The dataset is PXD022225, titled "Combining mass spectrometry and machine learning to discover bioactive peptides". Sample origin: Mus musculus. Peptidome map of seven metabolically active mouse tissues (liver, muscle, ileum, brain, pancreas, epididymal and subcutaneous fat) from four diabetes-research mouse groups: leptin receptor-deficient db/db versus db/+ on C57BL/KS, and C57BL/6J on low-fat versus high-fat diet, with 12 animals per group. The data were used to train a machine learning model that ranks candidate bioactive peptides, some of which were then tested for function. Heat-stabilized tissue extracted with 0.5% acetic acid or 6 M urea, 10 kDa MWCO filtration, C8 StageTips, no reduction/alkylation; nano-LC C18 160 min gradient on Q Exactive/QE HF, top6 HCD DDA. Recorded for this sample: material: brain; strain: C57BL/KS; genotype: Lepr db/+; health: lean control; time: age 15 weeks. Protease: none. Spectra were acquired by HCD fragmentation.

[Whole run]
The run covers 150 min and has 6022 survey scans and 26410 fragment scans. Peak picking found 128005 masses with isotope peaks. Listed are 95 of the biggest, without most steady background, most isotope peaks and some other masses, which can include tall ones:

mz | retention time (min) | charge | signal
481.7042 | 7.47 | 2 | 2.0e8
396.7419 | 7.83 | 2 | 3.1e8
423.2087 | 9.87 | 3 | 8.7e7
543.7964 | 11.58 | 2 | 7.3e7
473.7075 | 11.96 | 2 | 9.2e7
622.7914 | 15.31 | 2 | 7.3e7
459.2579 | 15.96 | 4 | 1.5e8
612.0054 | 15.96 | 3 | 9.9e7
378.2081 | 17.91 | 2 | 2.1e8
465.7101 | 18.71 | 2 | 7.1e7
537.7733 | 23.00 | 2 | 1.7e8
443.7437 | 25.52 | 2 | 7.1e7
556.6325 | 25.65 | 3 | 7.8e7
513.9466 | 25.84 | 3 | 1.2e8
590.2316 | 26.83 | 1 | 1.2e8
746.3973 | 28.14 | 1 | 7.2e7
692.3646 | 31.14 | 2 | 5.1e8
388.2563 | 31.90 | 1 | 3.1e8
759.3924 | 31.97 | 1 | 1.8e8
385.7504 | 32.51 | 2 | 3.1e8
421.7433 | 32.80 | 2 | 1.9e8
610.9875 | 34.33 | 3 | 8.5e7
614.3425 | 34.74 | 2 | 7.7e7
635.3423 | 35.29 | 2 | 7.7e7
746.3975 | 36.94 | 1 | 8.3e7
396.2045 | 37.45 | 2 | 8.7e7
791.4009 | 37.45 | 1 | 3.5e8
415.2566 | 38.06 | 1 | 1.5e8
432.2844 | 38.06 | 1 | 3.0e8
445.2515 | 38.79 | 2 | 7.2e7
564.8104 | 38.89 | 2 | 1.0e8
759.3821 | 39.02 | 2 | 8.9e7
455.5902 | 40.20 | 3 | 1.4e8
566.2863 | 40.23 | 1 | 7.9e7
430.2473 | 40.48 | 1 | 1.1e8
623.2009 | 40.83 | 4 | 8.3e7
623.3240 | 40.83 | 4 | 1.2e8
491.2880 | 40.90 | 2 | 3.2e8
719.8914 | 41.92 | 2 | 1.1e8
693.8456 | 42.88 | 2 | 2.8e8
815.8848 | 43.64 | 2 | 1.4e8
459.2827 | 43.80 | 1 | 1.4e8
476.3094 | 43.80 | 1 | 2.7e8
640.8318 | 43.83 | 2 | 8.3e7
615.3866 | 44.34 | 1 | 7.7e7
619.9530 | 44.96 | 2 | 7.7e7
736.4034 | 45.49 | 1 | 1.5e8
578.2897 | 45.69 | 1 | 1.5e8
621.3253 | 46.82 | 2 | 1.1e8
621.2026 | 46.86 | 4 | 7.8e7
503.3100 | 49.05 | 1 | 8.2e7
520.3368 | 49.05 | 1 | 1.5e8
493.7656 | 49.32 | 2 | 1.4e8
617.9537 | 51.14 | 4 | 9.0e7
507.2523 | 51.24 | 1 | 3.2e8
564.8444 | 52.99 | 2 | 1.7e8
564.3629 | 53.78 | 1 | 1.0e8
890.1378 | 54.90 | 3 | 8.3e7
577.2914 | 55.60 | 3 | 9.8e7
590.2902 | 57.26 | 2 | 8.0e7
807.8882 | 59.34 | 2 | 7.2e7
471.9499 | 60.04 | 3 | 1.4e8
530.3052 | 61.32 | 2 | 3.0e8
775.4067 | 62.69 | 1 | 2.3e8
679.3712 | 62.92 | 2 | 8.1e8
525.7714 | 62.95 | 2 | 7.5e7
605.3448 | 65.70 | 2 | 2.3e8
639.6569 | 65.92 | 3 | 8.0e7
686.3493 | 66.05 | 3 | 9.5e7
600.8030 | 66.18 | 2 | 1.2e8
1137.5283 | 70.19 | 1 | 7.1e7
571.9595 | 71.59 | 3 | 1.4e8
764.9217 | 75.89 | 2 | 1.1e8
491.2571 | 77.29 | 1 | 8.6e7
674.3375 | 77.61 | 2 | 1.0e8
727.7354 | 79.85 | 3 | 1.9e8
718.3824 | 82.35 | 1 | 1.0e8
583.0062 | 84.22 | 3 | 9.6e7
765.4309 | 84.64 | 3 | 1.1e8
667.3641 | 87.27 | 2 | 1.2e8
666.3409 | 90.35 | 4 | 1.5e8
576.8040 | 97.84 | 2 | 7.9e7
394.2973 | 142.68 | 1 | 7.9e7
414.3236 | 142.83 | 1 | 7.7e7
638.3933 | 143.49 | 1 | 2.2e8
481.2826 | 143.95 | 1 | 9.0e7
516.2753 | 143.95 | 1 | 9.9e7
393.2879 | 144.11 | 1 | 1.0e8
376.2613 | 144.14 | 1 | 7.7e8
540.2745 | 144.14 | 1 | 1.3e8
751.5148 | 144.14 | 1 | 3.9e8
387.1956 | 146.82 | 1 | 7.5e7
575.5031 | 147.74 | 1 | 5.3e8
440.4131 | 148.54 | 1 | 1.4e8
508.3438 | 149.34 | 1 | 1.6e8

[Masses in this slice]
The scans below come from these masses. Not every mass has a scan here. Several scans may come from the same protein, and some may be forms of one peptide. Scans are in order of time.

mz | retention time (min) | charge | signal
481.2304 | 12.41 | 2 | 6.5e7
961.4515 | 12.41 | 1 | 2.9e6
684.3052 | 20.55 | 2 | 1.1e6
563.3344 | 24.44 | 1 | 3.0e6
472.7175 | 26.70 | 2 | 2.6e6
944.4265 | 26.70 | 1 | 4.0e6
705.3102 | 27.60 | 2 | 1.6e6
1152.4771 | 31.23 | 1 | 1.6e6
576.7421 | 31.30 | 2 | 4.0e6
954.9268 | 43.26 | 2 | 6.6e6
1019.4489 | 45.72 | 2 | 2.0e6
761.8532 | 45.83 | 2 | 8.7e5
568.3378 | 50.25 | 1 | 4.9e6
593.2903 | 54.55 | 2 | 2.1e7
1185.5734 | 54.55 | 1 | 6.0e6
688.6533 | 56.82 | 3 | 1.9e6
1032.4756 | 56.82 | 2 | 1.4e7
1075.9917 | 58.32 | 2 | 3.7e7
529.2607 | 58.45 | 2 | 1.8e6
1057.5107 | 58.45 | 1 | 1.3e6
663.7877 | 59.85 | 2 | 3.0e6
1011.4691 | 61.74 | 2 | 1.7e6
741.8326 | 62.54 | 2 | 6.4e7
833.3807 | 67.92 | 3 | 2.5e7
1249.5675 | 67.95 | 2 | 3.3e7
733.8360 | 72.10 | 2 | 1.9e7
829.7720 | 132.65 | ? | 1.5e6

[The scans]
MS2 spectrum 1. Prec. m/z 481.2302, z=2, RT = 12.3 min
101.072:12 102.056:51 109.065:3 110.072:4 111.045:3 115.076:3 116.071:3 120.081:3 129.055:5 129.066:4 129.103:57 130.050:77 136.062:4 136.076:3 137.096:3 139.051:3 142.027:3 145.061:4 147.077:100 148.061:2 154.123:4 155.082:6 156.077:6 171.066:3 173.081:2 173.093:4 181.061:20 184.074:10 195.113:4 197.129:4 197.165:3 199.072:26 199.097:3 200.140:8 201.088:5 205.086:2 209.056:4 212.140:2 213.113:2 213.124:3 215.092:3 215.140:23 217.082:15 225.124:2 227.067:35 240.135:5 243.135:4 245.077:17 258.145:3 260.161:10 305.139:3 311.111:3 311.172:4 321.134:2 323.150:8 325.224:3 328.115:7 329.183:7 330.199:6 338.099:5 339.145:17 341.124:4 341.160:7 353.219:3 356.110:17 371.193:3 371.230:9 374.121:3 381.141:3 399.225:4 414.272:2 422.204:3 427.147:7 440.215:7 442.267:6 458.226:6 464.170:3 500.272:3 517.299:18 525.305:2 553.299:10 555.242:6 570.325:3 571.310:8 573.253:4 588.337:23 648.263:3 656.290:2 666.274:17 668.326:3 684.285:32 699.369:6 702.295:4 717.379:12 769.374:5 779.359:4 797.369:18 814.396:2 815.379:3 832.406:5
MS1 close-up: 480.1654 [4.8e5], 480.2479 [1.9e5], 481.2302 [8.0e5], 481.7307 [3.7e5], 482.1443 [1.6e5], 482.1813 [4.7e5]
Candidate peptides:
  EDEAKELQ [confident, 99%]
Ion assignments: immonium Q at 101.072, a1 at 102.056, y1-18 at 129.066, y1-17 at 130.050, y1 at 147.077, internal EA-28 at 173.093, internal AK at 200.140, internal EA at 201.088, a2 at 217.082, b2-18 at 227.067, internal KE-18 at 240.135, y2-17 at 243.135, b2 at 245.077, internal KE at 258.145, y2 at 260.161, internal EAK-18 at 311.172, internal EAK at 329.183, internal KEL-18 at 353.219, b3-18 at 356.110, y3-18 at 371.193, internal KEL at 371.230, b3 at 374.121, b4-18 at 427.147, internal AKEL at 442.267, internal EAKE at 458.226, y4-17 at 500.272, y4 at 517.299, b5-18 at 555.242, y5-18 at 570.325, y5-17 at 571.310, b5 at 573.253, y5 at 588.337, b6-18 at 684.285, y6-18 at 699.369, b6 at 702.295, y6 at 717.379, b7-18 at 797.369, y7-18 at 814.396, b7 at 815.379, y7 at 832.406

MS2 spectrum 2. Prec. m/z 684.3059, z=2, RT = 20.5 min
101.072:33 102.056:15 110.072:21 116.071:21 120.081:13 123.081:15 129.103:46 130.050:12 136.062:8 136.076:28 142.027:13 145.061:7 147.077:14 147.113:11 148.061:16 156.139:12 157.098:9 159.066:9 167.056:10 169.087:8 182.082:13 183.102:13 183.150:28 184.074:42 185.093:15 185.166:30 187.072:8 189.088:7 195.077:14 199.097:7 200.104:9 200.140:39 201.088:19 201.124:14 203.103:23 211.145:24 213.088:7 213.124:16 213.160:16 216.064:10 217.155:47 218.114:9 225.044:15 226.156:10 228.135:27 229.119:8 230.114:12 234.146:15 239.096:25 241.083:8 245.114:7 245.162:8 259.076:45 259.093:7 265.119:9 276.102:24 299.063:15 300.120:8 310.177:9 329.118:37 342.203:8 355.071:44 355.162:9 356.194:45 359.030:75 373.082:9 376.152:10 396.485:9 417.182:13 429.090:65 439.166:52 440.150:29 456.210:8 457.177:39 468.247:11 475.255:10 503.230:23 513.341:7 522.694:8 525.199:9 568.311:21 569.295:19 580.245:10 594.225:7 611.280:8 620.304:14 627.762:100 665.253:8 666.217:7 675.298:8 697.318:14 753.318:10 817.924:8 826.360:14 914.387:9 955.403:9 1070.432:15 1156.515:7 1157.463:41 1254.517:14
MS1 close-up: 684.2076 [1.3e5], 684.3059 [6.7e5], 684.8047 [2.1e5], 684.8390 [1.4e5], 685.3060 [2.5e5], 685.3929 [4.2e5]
Candidate peptides:
  LPSDEEGENYSK [confident, 99%]
Ion assignments: immonium E at 102.056, y1-18 at 129.103, immonium Y at 136.076, y1 at 147.113, a2 at 183.150, b2 at 211.145, y2 at 234.146, y11^2 at 627.762, precursor-18^2 at 675.298, y6 at 697.318, y7 at 826.360, y8 at 955.403, y9 at 1070.432, y10 at 1157.463, y11 at 1254.517

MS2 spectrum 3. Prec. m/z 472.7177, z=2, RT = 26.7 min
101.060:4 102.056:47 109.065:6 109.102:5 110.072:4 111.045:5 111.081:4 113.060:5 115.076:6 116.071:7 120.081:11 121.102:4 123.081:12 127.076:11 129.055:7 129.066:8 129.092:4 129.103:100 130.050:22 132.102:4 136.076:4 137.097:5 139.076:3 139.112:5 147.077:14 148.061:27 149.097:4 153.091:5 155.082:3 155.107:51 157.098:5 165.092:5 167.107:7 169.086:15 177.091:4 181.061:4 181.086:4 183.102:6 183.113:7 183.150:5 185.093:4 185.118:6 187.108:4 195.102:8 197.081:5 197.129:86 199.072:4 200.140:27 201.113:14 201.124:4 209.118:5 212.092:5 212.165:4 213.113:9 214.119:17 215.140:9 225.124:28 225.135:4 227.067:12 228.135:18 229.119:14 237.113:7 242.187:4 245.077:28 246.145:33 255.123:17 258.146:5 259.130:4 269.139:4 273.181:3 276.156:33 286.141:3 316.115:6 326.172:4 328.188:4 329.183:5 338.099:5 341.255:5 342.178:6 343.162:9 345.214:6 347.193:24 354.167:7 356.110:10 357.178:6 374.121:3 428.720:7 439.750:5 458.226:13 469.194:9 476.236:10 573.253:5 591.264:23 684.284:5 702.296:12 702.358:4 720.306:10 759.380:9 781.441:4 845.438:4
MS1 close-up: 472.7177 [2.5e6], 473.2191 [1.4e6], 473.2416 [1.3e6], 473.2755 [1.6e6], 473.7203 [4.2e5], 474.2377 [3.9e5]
Candidate peptides:
  (-17.03)-QLEDEAKE [confident, 99%]
Ion assignments: immonium E at 102.056, y1-18 at 130.050, y1 at 148.061, a2 at 197.129, b2 at 225.124, y2-18 at 258.146, y2-17 at 259.130, y2 at 276.156, internal DEA at 316.115, a3 at 326.172, y3-18 at 329.183, y3 at 347.193, b3 at 354.167, internal EDE-18 at 356.110, internal EDE at 374.121, y4-18 at 458.226, b4 at 469.194, y4 at 476.236, y5-18 at 573.253, y5 at 591.264, y6-18 at 702.296, y6 at 720.306

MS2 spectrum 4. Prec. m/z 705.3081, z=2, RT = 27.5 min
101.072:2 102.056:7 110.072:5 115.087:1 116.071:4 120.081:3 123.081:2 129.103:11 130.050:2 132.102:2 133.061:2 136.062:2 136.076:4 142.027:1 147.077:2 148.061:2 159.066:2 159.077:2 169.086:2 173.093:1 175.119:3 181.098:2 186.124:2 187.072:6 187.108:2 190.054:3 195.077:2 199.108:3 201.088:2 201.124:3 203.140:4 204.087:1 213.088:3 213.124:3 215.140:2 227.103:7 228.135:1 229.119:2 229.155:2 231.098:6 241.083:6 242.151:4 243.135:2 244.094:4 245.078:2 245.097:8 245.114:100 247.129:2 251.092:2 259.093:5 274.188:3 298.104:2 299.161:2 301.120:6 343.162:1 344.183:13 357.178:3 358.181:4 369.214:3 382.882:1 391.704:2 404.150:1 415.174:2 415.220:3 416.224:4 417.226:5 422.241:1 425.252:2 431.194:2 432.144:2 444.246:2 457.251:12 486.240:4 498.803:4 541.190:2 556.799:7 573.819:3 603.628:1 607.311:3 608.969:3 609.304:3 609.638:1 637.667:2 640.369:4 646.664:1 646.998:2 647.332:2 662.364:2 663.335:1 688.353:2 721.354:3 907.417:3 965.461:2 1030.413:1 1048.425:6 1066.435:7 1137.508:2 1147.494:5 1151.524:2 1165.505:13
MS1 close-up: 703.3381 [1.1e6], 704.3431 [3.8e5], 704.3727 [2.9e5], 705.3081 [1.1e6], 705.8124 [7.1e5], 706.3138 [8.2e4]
Candidate peptides:
  EEGENYSKEVPE [fairly confident, 90%]
Ion assignments: a1 at 102.056, y1-18 at 130.050, immonium Y at 136.076, y1 at 148.061, internal EG-28 at 159.077, internal EG at 187.072, internal EV-28 at 201.124, y2-18 at 227.103, internal EV at 229.119, a2 at 231.098, b2-18 at 241.083, internal EN at 244.094, y2 at 245.114, b2 at 259.093, b3-18 at 298.104, y3 at 344.183, internal SKEV at 444.246, b5-18 at 541.190, y6 at 688.353, y8 at 965.461, b9-18 at 1048.425, b9 at 1066.435, a10 at 1137.508, b10-18 at 1147.494, y10 at 1151.524, b10 at 1165.505

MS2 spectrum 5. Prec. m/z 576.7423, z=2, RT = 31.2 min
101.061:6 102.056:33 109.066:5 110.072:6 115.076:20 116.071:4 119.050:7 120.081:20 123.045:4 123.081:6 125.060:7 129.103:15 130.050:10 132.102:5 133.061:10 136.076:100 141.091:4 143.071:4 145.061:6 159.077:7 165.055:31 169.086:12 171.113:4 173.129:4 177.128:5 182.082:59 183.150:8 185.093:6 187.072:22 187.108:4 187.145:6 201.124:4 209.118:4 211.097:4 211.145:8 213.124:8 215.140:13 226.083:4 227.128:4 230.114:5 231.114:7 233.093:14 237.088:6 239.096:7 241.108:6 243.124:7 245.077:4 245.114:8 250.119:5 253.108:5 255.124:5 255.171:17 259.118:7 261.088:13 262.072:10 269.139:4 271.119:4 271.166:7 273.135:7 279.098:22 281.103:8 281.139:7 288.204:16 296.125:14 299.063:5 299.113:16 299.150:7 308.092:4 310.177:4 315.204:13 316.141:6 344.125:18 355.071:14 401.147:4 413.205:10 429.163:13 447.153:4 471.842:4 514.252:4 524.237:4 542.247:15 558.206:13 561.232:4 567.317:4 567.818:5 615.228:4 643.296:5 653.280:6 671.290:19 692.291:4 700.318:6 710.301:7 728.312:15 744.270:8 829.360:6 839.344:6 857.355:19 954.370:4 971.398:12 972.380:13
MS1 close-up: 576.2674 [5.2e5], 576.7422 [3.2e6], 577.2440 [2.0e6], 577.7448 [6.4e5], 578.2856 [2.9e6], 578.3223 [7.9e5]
Candidate peptides:
  LPSDEEGENY [confident, 98%]
Ion assignments: immonium E at 102.056, immonium Y at 136.076, y1 at 182.082, a2 at 183.150, b2 at 211.145, y2-17 at 279.098, y2 at 296.125, b4 at 413.205, internal PSDE at 429.163, a5 at 514.252, b5-18 at 524.237, b5 at 542.247, internal PSDEE at 558.206, internal PSDEEG at 615.228, a6 at 643.296, b6-18 at 653.280, b6 at 671.290, a7 at 700.318, b7-18 at 710.301, b7 at 728.312, a8 at 829.360, b8-18 at 839.344, b8 at 857.355, b9-17 at 954.370, b9 at 971.398

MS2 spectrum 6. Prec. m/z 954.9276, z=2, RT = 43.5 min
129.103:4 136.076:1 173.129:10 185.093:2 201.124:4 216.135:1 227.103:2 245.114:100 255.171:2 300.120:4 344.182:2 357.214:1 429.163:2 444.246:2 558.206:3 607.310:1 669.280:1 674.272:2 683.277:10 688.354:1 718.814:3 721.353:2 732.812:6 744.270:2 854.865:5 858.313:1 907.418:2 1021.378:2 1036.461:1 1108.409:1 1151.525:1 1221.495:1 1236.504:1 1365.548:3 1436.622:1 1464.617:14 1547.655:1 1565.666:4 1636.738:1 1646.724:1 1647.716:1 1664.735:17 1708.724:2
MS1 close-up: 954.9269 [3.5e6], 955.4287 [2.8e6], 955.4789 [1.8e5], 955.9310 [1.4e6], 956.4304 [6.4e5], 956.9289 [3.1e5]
Relative to scan 4, this peptide measures about 499.24 Da heavier. Shared peaks include that scan's y2, y3, y6 and y10. Shifted by that mass: scan 4's b9 to 1565.666 (b14 here), b10 to 1664.735 (b15 here).
Candidate peptides:
  SLPSDEEGENYSKEVPE [fairly confident, 90%]
Ion assignments: immonium Y at 136.076, a2 at 173.129, internal PS at 185.093, b2 at 201.124, internal SK at 216.135, y2-18 at 227.103, y2 at 245.114, internal PSD at 300.120, y3 at 344.182, internal KEV at 357.214, internal PSDE at 429.163, internal SKEV at 444.246, internal PSDEE at 558.206, y6 at 688.354, b13^2 at 718.814, y15^2 at 854.865, y10 at 1151.525, b11 at 1221.495, b13 at 1436.622, b14-18 at 1547.655, b14 at 1565.666, a15 at 1636.738, b15-18 at 1646.724, b15-17 at 1647.716, b15 at 1664.735, y15 at 1708.724

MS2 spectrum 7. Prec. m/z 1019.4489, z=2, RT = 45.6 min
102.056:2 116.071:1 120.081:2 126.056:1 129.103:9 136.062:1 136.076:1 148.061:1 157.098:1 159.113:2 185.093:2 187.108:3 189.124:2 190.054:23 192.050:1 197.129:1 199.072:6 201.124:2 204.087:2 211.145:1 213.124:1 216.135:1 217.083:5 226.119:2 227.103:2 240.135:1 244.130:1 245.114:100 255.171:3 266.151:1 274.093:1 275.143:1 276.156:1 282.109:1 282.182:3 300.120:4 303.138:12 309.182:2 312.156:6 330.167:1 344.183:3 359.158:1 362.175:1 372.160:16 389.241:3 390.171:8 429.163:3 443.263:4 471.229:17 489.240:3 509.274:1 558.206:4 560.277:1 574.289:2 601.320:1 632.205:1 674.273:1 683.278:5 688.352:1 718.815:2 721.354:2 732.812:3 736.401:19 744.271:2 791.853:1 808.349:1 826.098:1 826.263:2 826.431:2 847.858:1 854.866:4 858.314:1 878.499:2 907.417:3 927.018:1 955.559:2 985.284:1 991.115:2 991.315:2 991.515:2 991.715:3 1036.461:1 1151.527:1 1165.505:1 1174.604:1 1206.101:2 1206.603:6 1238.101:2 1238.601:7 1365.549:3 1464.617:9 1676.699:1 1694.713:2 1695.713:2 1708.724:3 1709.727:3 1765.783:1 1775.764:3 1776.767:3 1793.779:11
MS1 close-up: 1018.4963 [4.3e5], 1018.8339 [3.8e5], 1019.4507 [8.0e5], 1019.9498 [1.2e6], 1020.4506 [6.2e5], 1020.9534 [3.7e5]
Relative to scan 6, this peptide measures about 129.04 Da heavier. The peaks in common include scan 6's y2, y3, y6, y10, y15 and y15^2. Moved by the same mass: scan 6's b2 to 330.167 (b3 here), b14 to 1694.713 (b15 here), b15 to 1793.779 (b16 here).
Candidate peptides:
  ESLPSDEEGENYSKEVPE [fairly confident, 90%]
Ion assignments: a1 at 102.056, immonium Y at 136.076, y1 at 148.061, b2-18 at 199.072, b2 at 217.083, y2-18 at 227.103, y2 at 245.114, internal PSD-18 at 282.109, internal PSD at 300.120, b3-18 at 312.156, b3 at 330.167, y3 at 344.183, internal PSDE at 429.163, internal PSDEE at 558.206, y5 at 601.320, y6 at 688.352, b15^2 at 847.858, y15^2 at 854.866, y10 at 1151.527, b15-18 at 1676.699, b15 at 1694.713, b15 iso1 at 1695.713, y15 at 1708.724, y15 iso1 at 1709.727, a16 at 1765.783, b16-18 at 1775.764, b16-18 iso1 at 1776.767, b16 at 1793.779

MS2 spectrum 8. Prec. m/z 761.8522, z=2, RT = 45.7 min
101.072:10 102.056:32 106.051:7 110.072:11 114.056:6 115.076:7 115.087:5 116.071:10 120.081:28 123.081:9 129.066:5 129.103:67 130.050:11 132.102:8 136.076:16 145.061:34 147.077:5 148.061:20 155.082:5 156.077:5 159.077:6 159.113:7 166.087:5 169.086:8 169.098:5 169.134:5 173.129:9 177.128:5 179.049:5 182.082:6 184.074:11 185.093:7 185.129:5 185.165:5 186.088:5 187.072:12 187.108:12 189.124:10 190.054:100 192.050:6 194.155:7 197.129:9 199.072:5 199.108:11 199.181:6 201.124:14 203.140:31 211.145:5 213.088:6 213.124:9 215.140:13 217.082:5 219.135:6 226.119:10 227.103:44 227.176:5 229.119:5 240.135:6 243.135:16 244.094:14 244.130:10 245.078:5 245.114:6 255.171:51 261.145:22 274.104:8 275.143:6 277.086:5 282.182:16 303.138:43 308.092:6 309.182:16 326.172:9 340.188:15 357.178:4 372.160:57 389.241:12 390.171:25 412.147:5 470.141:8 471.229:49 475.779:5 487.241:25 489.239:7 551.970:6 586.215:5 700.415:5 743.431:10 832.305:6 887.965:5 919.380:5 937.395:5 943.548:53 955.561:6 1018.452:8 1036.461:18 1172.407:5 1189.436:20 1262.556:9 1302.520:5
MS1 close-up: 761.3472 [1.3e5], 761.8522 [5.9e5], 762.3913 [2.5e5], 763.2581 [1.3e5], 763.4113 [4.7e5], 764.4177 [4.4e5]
Candidate peptides:
  EGENYSKEVPEIE [fairly confident, 90%]
Ion assignments: a1 at 102.056, y1-18 at 130.050, immonium Y at 136.076, y1 at 148.061, a2 at 159.077, b2 at 187.072, y2-18 at 243.135, y2 at 261.145, b4-18 at 412.147, y4 at 487.241, b8-18 at 919.380, b8 at 937.395, b9-18 at 1018.452, b9 at 1036.461, b11 at 1262.556

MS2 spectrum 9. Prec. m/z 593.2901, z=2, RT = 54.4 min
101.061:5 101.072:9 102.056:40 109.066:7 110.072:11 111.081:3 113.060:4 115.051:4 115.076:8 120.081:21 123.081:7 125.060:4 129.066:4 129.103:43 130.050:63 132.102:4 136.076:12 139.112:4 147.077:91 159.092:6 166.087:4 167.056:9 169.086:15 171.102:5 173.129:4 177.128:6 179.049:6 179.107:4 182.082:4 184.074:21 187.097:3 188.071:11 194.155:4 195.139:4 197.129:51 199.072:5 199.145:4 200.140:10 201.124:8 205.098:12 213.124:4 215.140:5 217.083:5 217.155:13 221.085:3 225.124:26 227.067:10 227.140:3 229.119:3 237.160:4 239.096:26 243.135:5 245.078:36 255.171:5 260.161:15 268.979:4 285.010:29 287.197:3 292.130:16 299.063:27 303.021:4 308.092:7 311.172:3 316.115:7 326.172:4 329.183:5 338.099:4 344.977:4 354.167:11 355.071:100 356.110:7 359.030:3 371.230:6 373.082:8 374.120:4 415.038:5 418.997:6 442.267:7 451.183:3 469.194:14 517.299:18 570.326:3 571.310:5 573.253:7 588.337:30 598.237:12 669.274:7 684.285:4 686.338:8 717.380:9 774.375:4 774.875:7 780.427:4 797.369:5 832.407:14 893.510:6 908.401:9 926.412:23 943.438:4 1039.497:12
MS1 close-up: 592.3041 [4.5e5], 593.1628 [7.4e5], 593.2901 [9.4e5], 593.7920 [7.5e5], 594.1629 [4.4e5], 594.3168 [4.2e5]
Relative to scan 3, this peptide measures about 241.14 Da heavier. The peaks in common include that scan's b2, b3 and b4. Moved by the same mass: scan 3's y2 to 517.299 (y4 here), y3 to 588.337 (y5 here), y4 to 717.380 (y6 here), y5 to 832.407 (y7 here).
Candidate peptides:
  (-17.03)-QLEDEAKELQ [confident, 99%]
Ion assignments: immonium Q at 101.072, immonium E at 102.056, y1-18 at 129.066, y1-17 at 130.050, y1 at 147.077, a2 at 197.129, b2 at 225.124, y2-17 at 243.135, y2 at 260.161, internal EAK-18 at 311.172, internal DEA at 316.115, a3 at 326.172, internal EAK at 329.183, b3 at 354.167, internal EDE-18 at 356.110, internal KEL at 371.230, internal EDE at 374.120, internal AKEL at 442.267, b4-18 at 451.183, b4 at 469.194, y4 at 517.299, y5-18 at 570.326, y5-17 at 571.310, y5 at 588.337, b5 at 598.237, b6 at 669.274, y6 at 717.380, b7 at 797.369, y7 at 832.407, b8-18 at 908.401, b8 at 926.412, y8-18 at 943.438, b9 at 1039.497

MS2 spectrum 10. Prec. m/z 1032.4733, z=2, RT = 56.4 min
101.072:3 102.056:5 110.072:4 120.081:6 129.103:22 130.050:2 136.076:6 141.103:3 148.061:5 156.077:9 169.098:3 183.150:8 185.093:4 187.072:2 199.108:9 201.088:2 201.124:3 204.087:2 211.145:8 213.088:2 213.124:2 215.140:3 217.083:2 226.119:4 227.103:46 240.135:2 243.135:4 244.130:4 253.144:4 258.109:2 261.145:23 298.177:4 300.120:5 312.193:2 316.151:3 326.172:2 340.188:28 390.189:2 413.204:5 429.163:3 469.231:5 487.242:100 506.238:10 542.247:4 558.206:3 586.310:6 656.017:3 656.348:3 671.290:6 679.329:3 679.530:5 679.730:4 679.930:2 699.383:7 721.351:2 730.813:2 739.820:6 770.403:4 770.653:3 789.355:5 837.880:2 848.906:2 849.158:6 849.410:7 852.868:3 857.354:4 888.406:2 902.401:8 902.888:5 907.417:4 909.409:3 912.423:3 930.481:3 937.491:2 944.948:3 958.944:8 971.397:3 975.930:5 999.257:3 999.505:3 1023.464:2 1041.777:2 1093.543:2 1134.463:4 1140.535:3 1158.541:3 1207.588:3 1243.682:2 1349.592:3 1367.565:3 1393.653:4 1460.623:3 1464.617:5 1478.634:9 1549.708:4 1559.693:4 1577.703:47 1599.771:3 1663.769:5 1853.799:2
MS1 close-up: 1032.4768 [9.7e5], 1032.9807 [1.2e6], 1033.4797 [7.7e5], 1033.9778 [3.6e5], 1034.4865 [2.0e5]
Compared with scan 8, the neutral mass is about 541.24 Da heavier. The peaks in common include scan 8's y1, y2 and y4. Shifted by that mass: scan 8's b8 to 1478.634 (b13 here), b9 to 1577.703 (b14 here).
Candidate peptides:
  LPSDEEGENYSKEVPEIE [confident, 99%]
Ion assignments: immonium E at 102.056, y1-18 at 130.050, immonium Y at 136.076, y1 at 148.061, a2 at 183.150, internal PS at 185.093, internal EG at 187.072, internal PE-28 at 199.108, b2 at 211.145, internal PE at 227.103, y2-18 at 243.135, y2 at 261.145, b3 at 298.177, internal PSD at 300.120, internal EVP at 326.172, internal PEI at 340.188, y3 at 390.189, b4 at 413.204, internal PSDE at 429.163, y4-18 at 469.231, y4 at 487.242, b5 at 542.247, internal PSDEE at 558.206, y5 at 586.310, b6 at 671.290, b13-18^2 at 730.813, b13^2 at 739.820, b14^2 at 789.355, b15^2 at 837.880, b8 at 857.354, b16^2 at 902.401, y8 at 930.481, b17^2 at 958.944, b9 at 971.397, y17^2 at 975.930, precursor-18^2 at 1023.464, y9 at 1093.543, b10 at 1134.463, y10 at 1207.588, b12 at 1349.592, y12 at 1393.653, b13-18 at 1460.623, b13 at 1478.634, a14 at 1549.708, b14-18 at 1559.693, b14 at 1577.703, y16 at 1853.799

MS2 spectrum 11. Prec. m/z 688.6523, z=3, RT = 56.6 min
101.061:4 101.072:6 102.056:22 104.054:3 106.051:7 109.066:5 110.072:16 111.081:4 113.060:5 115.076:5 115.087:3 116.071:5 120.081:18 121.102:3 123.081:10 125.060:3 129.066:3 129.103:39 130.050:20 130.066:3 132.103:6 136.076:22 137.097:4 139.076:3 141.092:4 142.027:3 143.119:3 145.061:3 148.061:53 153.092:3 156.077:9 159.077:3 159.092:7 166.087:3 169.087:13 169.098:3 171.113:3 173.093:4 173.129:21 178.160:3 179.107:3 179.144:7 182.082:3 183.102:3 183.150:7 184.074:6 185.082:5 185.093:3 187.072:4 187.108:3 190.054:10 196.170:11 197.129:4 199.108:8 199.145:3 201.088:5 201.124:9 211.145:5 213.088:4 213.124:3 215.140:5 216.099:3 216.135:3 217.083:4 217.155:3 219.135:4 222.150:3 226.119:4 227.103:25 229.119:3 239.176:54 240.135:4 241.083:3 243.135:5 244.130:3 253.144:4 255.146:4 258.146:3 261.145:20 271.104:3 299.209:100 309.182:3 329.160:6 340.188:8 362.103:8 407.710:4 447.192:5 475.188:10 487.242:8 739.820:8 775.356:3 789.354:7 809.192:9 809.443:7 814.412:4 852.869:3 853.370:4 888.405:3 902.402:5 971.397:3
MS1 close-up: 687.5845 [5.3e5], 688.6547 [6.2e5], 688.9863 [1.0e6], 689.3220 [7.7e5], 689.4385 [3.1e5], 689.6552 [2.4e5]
The same neutral mass as scan 10, in a different charge state and at about the same time. Shared peaks include that scan's b2, b9, b13^2, b14^2, b16^2, y1, y2 and y4.
Candidate peptides:
  LPSDEEGENYSKEVPEIE [fairly confident, 90%]
Ion assignments: immonium E at 102.056, y1-18 at 130.050, immonium Y at 136.076, y1 at 148.061, a2 at 183.150, b2 at 211.145, y2-18 at 243.135, y2 at 261.145, y4 at 487.242, b13^2 at 739.820, b14^2 at 789.354, b16^2 at 902.402, b9 at 971.397

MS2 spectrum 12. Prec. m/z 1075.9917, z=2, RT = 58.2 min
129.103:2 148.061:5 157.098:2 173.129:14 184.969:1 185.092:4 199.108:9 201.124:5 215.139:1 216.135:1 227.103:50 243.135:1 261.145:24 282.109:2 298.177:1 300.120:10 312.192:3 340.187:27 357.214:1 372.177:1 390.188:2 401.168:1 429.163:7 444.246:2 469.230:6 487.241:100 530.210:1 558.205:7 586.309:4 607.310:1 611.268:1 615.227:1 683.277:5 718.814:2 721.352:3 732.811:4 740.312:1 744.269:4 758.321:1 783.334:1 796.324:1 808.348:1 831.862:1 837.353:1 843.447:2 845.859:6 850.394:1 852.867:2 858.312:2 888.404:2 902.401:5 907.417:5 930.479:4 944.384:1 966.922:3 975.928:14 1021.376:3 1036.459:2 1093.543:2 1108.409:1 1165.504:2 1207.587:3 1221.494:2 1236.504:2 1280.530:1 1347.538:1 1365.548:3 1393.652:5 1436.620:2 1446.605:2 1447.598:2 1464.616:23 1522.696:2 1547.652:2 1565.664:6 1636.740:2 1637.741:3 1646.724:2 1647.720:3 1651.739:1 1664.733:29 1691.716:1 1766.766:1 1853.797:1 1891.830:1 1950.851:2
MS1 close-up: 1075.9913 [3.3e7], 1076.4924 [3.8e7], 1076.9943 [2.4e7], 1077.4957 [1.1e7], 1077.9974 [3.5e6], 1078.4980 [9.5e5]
Compared with scan 11, this peptide measures about 87.03 Da heavier. Shared peaks include that scan's y1, y2 and y4. Moved by the same mass, divided by the ion's charge: scan 11's b2 to 298.177 (b3 here), b13^2 to 783.334 (b14^2 here).
Candidate peptides:
  SLPSDEEGENYSKEVPEIE [confident, 99%]
Ion assignments: y1 at 148.061, internal PS-28 at 157.098, a2 at 173.129, internal PS at 185.092, internal PE-28 at 199.108, b2 at 201.124, internal SK at 216.135, internal PE at 227.103, y2-18 at 243.135, y2 at 261.145, internal PSD-18 at 282.109, b3 at 298.177, internal PSD at 300.120, internal PEI at 340.187, internal KEV at 357.214, y3-18 at 372.177, y3 at 390.188, internal PSDE at 429.163, internal SKEV at 444.246, y4-18 at 469.230, y4 at 487.241, internal PSDEE at 558.205, y5 at 586.309, b6-18 at 611.268, internal PSDEEG at 615.227, b13^2 at 718.814, b7-18 at 740.312, b7 at 758.321, b14^2 at 783.334, y7 at 843.447, y8 at 930.479, b9 at 944.384, y17-18^2 at 966.922, y17^2 at 975.928, y9 at 1093.543, y10 at 1207.587, b11 at 1221.494, y12 at 1393.652, b13 at 1436.620, y13 at 1522.696, b14-18 at 1547.652, b14 at 1565.664, a15 at 1636.740, a15 iso1 at 1637.741, b15-18 at 1646.724, b15-17 at 1647.720, y14 at 1651.739, b15 at 1664.733, y15 at 1766.766, y16 at 1853.797, y17 at 1950.851

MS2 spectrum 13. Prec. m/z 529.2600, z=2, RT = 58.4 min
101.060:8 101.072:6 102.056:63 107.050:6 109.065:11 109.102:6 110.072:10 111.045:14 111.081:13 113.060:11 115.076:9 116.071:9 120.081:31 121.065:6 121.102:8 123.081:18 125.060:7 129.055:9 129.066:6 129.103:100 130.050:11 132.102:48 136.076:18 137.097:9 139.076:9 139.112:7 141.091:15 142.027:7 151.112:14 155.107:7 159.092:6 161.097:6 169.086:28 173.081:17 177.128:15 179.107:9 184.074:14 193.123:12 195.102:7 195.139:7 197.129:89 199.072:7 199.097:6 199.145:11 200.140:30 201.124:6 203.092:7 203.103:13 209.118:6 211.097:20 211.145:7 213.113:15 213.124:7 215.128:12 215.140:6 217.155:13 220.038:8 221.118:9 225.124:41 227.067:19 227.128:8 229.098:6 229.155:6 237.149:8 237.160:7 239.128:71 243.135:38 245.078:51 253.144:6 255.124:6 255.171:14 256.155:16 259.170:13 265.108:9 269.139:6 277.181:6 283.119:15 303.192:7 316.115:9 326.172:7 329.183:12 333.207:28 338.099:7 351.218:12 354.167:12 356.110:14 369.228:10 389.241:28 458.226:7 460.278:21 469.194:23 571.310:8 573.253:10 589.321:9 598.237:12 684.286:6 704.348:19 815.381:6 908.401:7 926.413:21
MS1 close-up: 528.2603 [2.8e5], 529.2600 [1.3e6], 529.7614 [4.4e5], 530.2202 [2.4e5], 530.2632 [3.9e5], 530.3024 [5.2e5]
Against scan 3, the neutral mass is about 113.08 Da heavier. Shared peaks include scan 3's b2, b3 and b4. Shifted by that mass: scan 3's y2 to 389.241 (y3 here), y3 to 460.278 (y4 here), y4 to 589.321 (y5 here), y5 to 704.348 (y6 here).
Candidate peptides:
  (-17.03)-QLEDEAKEL [confident, 99%]
Ion assignments: immonium Q at 101.072, immonium E at 102.056, y1 at 132.102, a2 at 197.129, b2 at 225.124, y2-18 at 243.135, internal DEA at 316.115, a3 at 326.172, internal EAK at 329.183, b3 at 354.167, y3 at 389.241, internal EAKE at 458.226, y4 at 460.278, b4 at 469.194, y5-18 at 571.310, y5 at 589.321, b5 at 598.237, y6 at 704.348, y7-18 at 815.381, b8-18 at 908.401, b8 at 926.413

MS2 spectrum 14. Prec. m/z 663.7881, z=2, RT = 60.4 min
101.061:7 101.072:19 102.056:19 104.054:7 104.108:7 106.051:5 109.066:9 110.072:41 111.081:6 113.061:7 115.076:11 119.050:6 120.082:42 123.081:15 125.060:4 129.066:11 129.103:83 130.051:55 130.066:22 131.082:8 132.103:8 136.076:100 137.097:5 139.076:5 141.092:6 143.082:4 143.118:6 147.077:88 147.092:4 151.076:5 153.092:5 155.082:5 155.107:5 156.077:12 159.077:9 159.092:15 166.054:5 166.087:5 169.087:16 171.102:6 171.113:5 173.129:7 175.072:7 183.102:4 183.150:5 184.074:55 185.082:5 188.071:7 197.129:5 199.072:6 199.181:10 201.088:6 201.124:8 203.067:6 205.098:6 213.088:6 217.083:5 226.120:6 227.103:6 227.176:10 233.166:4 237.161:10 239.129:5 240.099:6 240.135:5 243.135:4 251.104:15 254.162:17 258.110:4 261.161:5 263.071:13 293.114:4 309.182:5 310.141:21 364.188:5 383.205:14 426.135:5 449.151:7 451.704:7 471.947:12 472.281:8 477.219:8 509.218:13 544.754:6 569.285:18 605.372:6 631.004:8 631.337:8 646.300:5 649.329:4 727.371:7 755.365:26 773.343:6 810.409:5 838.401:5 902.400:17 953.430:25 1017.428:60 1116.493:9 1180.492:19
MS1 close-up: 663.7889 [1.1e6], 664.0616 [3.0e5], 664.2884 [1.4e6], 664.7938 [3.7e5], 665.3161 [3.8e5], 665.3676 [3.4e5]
Candidate peptides:
  RPEWWM(+15.99)DYQ [confident, 99%]
Ion assignments: immonium Q at 101.072, immonium E at 102.056, immonium M at 104.054, y1-18 at 129.066, y1-17 at 130.051, immonium Y at 136.076, y1 at 147.077, immonium W at 159.092, b2 at 254.162, y2-17 at 293.114, y2 at 310.141, b3 at 383.205, internal M(+15.99)DY at 426.135, internal WM(+15.99)D at 449.151, b6^2 at 451.704, b7^2 at 509.218, b4 at 569.285, a5 at 727.371, b5 at 755.365, b6-64 at 838.401, b6 at 902.400, b7-64 at 953.430, b7 at 1017.428, b8-64 at 1116.493, b8 at 1180.492

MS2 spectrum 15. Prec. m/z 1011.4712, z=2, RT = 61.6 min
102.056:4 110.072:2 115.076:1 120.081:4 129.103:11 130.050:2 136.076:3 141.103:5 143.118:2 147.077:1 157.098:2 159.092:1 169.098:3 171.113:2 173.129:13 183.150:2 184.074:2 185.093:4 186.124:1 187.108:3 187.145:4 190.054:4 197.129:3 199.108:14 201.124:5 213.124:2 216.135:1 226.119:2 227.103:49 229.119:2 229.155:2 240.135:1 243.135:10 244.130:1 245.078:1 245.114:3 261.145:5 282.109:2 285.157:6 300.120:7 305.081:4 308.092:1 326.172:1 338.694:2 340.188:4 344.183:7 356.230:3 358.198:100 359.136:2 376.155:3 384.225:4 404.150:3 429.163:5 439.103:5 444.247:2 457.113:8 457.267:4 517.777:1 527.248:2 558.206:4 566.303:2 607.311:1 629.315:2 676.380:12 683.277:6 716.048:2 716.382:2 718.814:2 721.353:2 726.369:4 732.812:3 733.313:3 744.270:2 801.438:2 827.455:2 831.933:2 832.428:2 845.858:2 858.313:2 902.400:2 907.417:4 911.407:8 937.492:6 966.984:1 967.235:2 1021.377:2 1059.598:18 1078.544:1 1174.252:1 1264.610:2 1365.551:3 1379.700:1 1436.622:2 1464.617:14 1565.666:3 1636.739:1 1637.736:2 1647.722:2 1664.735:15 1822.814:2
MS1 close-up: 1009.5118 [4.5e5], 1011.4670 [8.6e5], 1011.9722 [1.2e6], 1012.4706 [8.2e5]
Relative to scan 6, this peptide measures about 113.09 Da heavier. Shared peaks include that scan's b2, b13, b13^2, b14 and b15. Shifted by that mass, divided by the ion's charge: scan 6's y2 to 358.198 (y3 here), y3 to 457.267 (y4 here), y6 to 801.438 (y7 here), y10 to 1264.610 (y11 here), y15^2 to 911.407 (y16^2 here).
Candidate peptides:
  SLPSDEEGENYSKEVPEI [confident, 99%]
Ion assignments: immonium E at 102.056, immonium Y at 136.076, a2 at 173.129, b2 at 201.124, y2-18 at 243.135, y2 at 261.145, internal PSD-18 at 282.109, internal PSD at 300.120, internal EVP at 326.172, y3-18 at 340.188, y3 at 358.198, internal PSDE at 429.163, internal SKEV at 444.247, y4 at 457.267, internal PSDEE at 558.206, b13^2 at 718.814, y7 at 801.438, y16-18^2 at 902.400, y16^2 at 911.407, y9 at 1078.544, y11 at 1264.610, b13 at 1436.622, b14 at 1565.666, a15 at 1636.739, y14 at 1637.736, b15-17 at 1647.722, b15 at 1664.735

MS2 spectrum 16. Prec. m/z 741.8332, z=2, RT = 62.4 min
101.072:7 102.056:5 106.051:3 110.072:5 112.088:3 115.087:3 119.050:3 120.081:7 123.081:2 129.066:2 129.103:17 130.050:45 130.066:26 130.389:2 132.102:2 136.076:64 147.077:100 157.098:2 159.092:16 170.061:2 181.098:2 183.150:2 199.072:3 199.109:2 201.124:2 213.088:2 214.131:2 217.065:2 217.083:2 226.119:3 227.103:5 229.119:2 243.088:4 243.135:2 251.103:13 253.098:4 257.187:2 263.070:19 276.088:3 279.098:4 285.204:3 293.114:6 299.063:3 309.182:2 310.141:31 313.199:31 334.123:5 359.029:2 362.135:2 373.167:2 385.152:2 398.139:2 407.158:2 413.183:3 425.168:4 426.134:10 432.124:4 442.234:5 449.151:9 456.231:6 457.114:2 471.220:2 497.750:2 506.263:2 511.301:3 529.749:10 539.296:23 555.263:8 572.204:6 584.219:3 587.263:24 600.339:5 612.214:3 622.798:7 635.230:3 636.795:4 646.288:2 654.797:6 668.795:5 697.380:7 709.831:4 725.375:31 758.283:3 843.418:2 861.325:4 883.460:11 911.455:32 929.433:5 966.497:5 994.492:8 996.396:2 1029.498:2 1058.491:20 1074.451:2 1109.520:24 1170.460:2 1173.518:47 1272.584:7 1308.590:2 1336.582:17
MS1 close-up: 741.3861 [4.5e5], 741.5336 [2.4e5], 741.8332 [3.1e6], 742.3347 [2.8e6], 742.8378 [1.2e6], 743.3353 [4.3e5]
Compared with scan 14, the neutral mass is about 156.09 Da heavier. The peaks in common include that scan's y1 and y2. Moved by the same mass, divided by the ion's charge: that scan's b3 to 539.296 (b5 here), b4 to 725.375 (b6 here), b5 to 911.455 (b7 here), b6 to 1058.491 (b8 here), b6^2 to 529.749 (b8^2 here).
Candidate peptides:
  VGRPEWWM(+15.99)DYQ [confident, 99%]
Ion assignments: immonium Q at 101.072, immonium E at 102.056, immonium R-17 at 112.088, y1-18 at 129.066, a2 at 129.103, y1-17 at 130.050, immonium Y at 136.076, y1 at 147.077, b2 at 157.098, immonium W at 159.092, internal PE-28 at 199.109, internal GR at 214.131, internal PE at 227.103, internal DY-28 at 251.103, internal M(+15.99)D at 263.070, internal DY at 279.098, a3 at 285.204, y2-17 at 293.114, y2 at 310.141, b3 at 313.199, internal WM(+15.99) at 334.123, internal WW at 373.167, y3-18 at 407.158, internal PEW at 413.183, y3 at 425.168, internal M(+15.99)DY at 426.134, internal WM(+15.99)D at 449.151, b7^2 at 456.231, a5 at 511.301, b8^2 at 529.749, b5 at 539.296, y4 at 572.204, b9^2 at 587.263, internal WM(+15.99)DY at 612.214, internal WWM(+15.99)D at 635.230, b10^2 at 668.795, a6 at 697.380, precursor-64^2 at 709.831, b6 at 725.375, y5 at 758.283, internal PEWWM(+15.99)D at 861.325, a7 at 883.460, b7 at 911.455, b8-64 at 994.492, b8 at 1058.491, b9-64 at 1109.520, y8 at 1170.460, b9 at 1173.518, b10-64 at 1272.584, a10 at 1308.590, b10 at 1336.582

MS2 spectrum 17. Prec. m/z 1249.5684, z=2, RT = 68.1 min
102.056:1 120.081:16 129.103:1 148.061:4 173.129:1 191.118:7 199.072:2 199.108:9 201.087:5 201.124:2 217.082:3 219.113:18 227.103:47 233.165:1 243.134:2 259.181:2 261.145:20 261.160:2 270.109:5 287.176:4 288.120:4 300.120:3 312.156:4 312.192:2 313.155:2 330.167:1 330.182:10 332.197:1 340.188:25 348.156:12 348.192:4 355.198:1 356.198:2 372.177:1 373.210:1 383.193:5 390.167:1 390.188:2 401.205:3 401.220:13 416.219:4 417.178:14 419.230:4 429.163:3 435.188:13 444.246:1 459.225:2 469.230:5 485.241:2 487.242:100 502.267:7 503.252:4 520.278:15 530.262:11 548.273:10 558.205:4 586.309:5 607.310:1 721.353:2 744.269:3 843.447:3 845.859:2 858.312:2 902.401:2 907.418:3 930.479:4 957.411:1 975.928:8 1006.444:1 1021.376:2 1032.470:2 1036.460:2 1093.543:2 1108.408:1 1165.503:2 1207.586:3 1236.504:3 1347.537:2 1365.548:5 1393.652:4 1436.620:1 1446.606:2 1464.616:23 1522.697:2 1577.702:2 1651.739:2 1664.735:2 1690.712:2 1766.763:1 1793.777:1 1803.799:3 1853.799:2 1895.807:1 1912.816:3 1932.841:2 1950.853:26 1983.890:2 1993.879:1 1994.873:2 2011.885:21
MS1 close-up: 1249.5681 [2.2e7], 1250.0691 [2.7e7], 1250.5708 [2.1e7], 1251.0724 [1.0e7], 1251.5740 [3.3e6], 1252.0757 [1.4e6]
Relative to scan 12, this peptide measures about 347.15 Da heavier. The peaks in common include scan 12's y10, y12, y13, y14, y15, y16, y17 and y17^2. Moved by the same mass: scan 12's b2 to 548.273 (b5 here), b14 to 1912.816 (b17 here), b15 to 2011.885 (b18 here).
Candidate peptides:
  FAESLPSDEEGENYSKEVPEIE [confident, 99%]
Ion assignments: immonium E at 102.056, immonium F at 120.081, y1 at 148.061, internal SL-28 at 173.129, a2 at 191.118, internal ES-18 at 199.072, internal PE-28 at 199.108, internal AE at 201.087, internal SL at 201.124, internal ES at 217.082, b2 at 219.113, internal PE at 227.103, y2-18 at 243.134, y2 at 261.145, internal AES-18 at 270.109, internal AES at 288.120, internal PSD at 300.120, internal ESL-18 at 312.156, internal ESL at 330.167, internal PEI at 340.188, b3 at 348.156, y3-18 at 372.177, y3 at 390.188, internal AESL at 401.205, b4-18 at 417.178, internal PSDE at 429.163, b4 at 435.188, internal SKEV at 444.246, y4-18 at 469.230, y4 at 487.242, a5 at 520.278, b5-18 at 530.262, b5 at 548.273, internal PSDEE at 558.205, y5 at 586.309, y7 at 843.447, y8 at 930.479, y17^2 at 975.928, b18^2 at 1006.444, y18^2 at 1032.470, y9 at 1093.543, y10 at 1207.586, y12 at 1393.652, y13 at 1522.697, y14 at 1651.739, y15 at 1766.763, y16 at 1853.799, b17 at 1912.816, y17-18 at 1932.841, y17 at 1950.853, a18 at 1983.890, b18-18 at 1993.879, b18-18 iso1 at 1994.873, b18 at 2011.885

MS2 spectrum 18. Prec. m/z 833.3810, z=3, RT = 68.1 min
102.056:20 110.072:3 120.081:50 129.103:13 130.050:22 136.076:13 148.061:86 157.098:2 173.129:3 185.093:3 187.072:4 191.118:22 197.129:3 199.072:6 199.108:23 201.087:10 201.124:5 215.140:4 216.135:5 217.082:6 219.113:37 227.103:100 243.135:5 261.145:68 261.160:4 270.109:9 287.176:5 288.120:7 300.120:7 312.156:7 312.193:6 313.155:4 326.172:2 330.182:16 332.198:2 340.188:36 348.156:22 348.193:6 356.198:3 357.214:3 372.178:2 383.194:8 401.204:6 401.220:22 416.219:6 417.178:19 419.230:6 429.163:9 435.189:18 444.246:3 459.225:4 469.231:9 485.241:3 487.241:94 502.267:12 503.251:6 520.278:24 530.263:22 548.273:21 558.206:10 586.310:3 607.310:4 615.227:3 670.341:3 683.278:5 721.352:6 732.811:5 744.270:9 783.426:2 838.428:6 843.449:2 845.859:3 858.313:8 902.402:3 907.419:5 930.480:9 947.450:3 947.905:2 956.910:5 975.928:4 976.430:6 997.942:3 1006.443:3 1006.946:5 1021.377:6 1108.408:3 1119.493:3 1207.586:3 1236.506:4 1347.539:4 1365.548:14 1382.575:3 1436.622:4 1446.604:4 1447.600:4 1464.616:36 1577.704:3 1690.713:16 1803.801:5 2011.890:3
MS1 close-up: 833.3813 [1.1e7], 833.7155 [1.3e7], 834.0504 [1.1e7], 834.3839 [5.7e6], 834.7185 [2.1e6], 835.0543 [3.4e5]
The same neutral mass as scan 17, in a different charge state and at about the same time. Shared peaks include that scan's y1, y2, y4, y5, y7, y8, y10 and y17^2.
Candidate peptides:
  FAESLPSDEEGENYSKEVPEIE [confident, 99%]
Ion assignments: immonium E at 102.056, immonium F at 120.081, y1-18 at 130.050, immonium Y at 136.076, y1 at 148.061, internal PS-28 at 157.098, internal SL-28 at 173.129, internal PS at 185.093, internal EG at 187.072, a2 at 191.118, internal VP at 197.129, internal ES-18 at 199.072, internal PE-28 at 199.108, internal AE at 201.087, internal SL at 201.124, internal SK at 216.135, internal ES at 217.082, b2 at 219.113, internal PE at 227.103, y2-18 at 243.135, y2 at 261.145, internal AES-18 at 270.109, internal AES at 288.120, internal PSD at 300.120, internal EVP at 326.172, internal PEI at 340.188, b3 at 348.156, internal KEV at 357.214, y3-18 at 372.178, internal AESL at 401.204, b4-18 at 417.178, internal PSDE at 429.163, b4 at 435.189, internal SKEV at 444.246, y4-18 at 469.231, y4 at 487.241, a5 at 520.278, b5-18 at 530.263, b5 at 548.273, internal PSDEE at 558.206, y5 at 586.310, internal PSDEEG at 615.227, y7 at 843.449, y8 at 930.480, b17-18^2 at 947.905, b17^2 at 956.910, y17^2 at 975.928, b9 at 976.430, b18^2 at 1006.443, b18^2 iso1 at 1006.946, b20^2 at 1119.493, y10 at 1207.586, b18 at 2011.890

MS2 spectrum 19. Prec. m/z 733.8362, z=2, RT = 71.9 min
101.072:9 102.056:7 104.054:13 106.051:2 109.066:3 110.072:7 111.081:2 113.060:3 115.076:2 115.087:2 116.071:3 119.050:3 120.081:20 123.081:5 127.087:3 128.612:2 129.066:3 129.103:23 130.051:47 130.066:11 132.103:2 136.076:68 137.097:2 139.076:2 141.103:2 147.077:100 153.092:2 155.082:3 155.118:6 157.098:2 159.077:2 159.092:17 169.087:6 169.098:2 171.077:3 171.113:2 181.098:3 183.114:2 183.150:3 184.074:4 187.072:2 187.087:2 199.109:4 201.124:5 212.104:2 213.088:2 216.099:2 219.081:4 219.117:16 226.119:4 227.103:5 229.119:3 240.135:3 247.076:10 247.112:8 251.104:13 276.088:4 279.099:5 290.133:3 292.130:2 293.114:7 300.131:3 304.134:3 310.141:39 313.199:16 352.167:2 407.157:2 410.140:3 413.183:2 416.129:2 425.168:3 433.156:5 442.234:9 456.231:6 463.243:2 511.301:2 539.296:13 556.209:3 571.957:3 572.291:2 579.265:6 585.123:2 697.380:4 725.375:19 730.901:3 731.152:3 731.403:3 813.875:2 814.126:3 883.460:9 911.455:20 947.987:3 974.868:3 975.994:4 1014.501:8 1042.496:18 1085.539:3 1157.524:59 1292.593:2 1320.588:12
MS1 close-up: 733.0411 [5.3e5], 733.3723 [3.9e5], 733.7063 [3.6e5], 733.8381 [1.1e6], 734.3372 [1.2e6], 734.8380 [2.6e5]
Compared with scan 16, this peptide measures about 15.99 Da lighter. Recurring here: that scan's b3, b5, b6, b7, b7^2, y1, y2 and y3. Moved by the same mass, divided by the ion's charge: scan 16's b8 to 1042.496, b9 to 1157.524, b9^2 to 579.265, b10 to 1320.588, y4 to 556.209.
Candidate peptides:
  VGRPEWWMDYQ [confident, 99%]
Ion assignments: immonium Q at 101.072, immonium E at 102.056, immonium M at 104.054, y1-18 at 129.066, a2 at 129.103, y1-17 at 130.051, immonium Y at 136.076, y1 at 147.077, b2 at 157.098, immonium W at 159.092, internal PE-28 at 199.109, internal MD-28 at 219.081, internal PE at 227.103, internal MD at 247.076, internal DY-28 at 251.104, internal DY at 279.099, y2-18 at 292.130, y2-17 at 293.114, y2 at 310.141, b3 at 313.199, y3-18 at 407.157, internal MDY at 410.140, internal PEW at 413.183, y3 at 425.168, internal WMD at 433.156, b7^2 at 456.231, a5 at 511.301, b5 at 539.296, y4 at 556.209, b9^2 at 579.265, a6 at 697.380, b6 at 725.375, a7 at 883.460, b7 at 911.455, a8 at 1014.501, b8 at 1042.496, b9 at 1157.524, a10 at 1292.593, b10 at 1320.588

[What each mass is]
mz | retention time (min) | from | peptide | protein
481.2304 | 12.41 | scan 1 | EDEAKELQ | Penk
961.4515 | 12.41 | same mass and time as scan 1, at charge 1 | EDEAKELQ | Penk
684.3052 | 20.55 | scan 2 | LPSDEEGENYSK | Penk
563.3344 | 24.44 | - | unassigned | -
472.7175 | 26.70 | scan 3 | (-17.03)-QLEDEAKE | Penk
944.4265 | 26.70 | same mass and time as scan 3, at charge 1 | (-17.03)-QLEDEAKE | Penk
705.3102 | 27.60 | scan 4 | EEGENYSKEVPE | Penk
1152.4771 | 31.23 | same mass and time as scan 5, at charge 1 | LPSDEEGENY | Penk
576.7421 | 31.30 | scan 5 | LPSDEEGENY | Penk
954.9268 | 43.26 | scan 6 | SLPSDEEGENYSKEVPE | Penk
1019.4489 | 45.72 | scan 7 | ESLPSDEEGENYSKEVPE | Penk
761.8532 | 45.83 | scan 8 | EGENYSKEVPEIE | Penk
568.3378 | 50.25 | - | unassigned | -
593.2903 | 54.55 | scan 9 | (-17.03)-QLEDEAKELQ | Penk
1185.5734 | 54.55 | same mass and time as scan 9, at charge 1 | (-17.03)-QLEDEAKELQ | Penk
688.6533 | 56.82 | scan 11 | LPSDEEGENYSKEVPEIE | Penk
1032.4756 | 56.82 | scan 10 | LPSDEEGENYSKEVPEIE | Penk
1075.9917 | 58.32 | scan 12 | SLPSDEEGENYSKEVPEIE | Penk
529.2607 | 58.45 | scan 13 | (-17.03)-QLEDEAKEL | Penk
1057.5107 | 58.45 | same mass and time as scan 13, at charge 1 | (-17.03)-QLEDEAKEL | Penk
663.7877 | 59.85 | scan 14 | RPEWWM(+15.99)DYQ | Penk
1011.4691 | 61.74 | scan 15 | SLPSDEEGENYSKEVPEI | Penk
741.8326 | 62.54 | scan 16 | VGRPEWWM(+15.99)DYQ | Penk
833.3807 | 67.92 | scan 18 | FAESLPSDEEGENYSKEVPEIE | Penk
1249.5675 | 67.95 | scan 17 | FAESLPSDEEGENYSKEVPEIE | Penk
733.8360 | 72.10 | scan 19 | VGRPEWWMDYQ | Penk
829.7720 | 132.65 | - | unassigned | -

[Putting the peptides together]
- Scans 1, 2, 3, 4, 5, 6, 7, 8, 9, 10, 11, 12, 13, 14, 15, 16, 17, 18 and 19: 16 peptides of Proenkephalin-A (Penk, P22005). These scans cover residues 199-208, 218-228 and 238-259 of its 268 residues.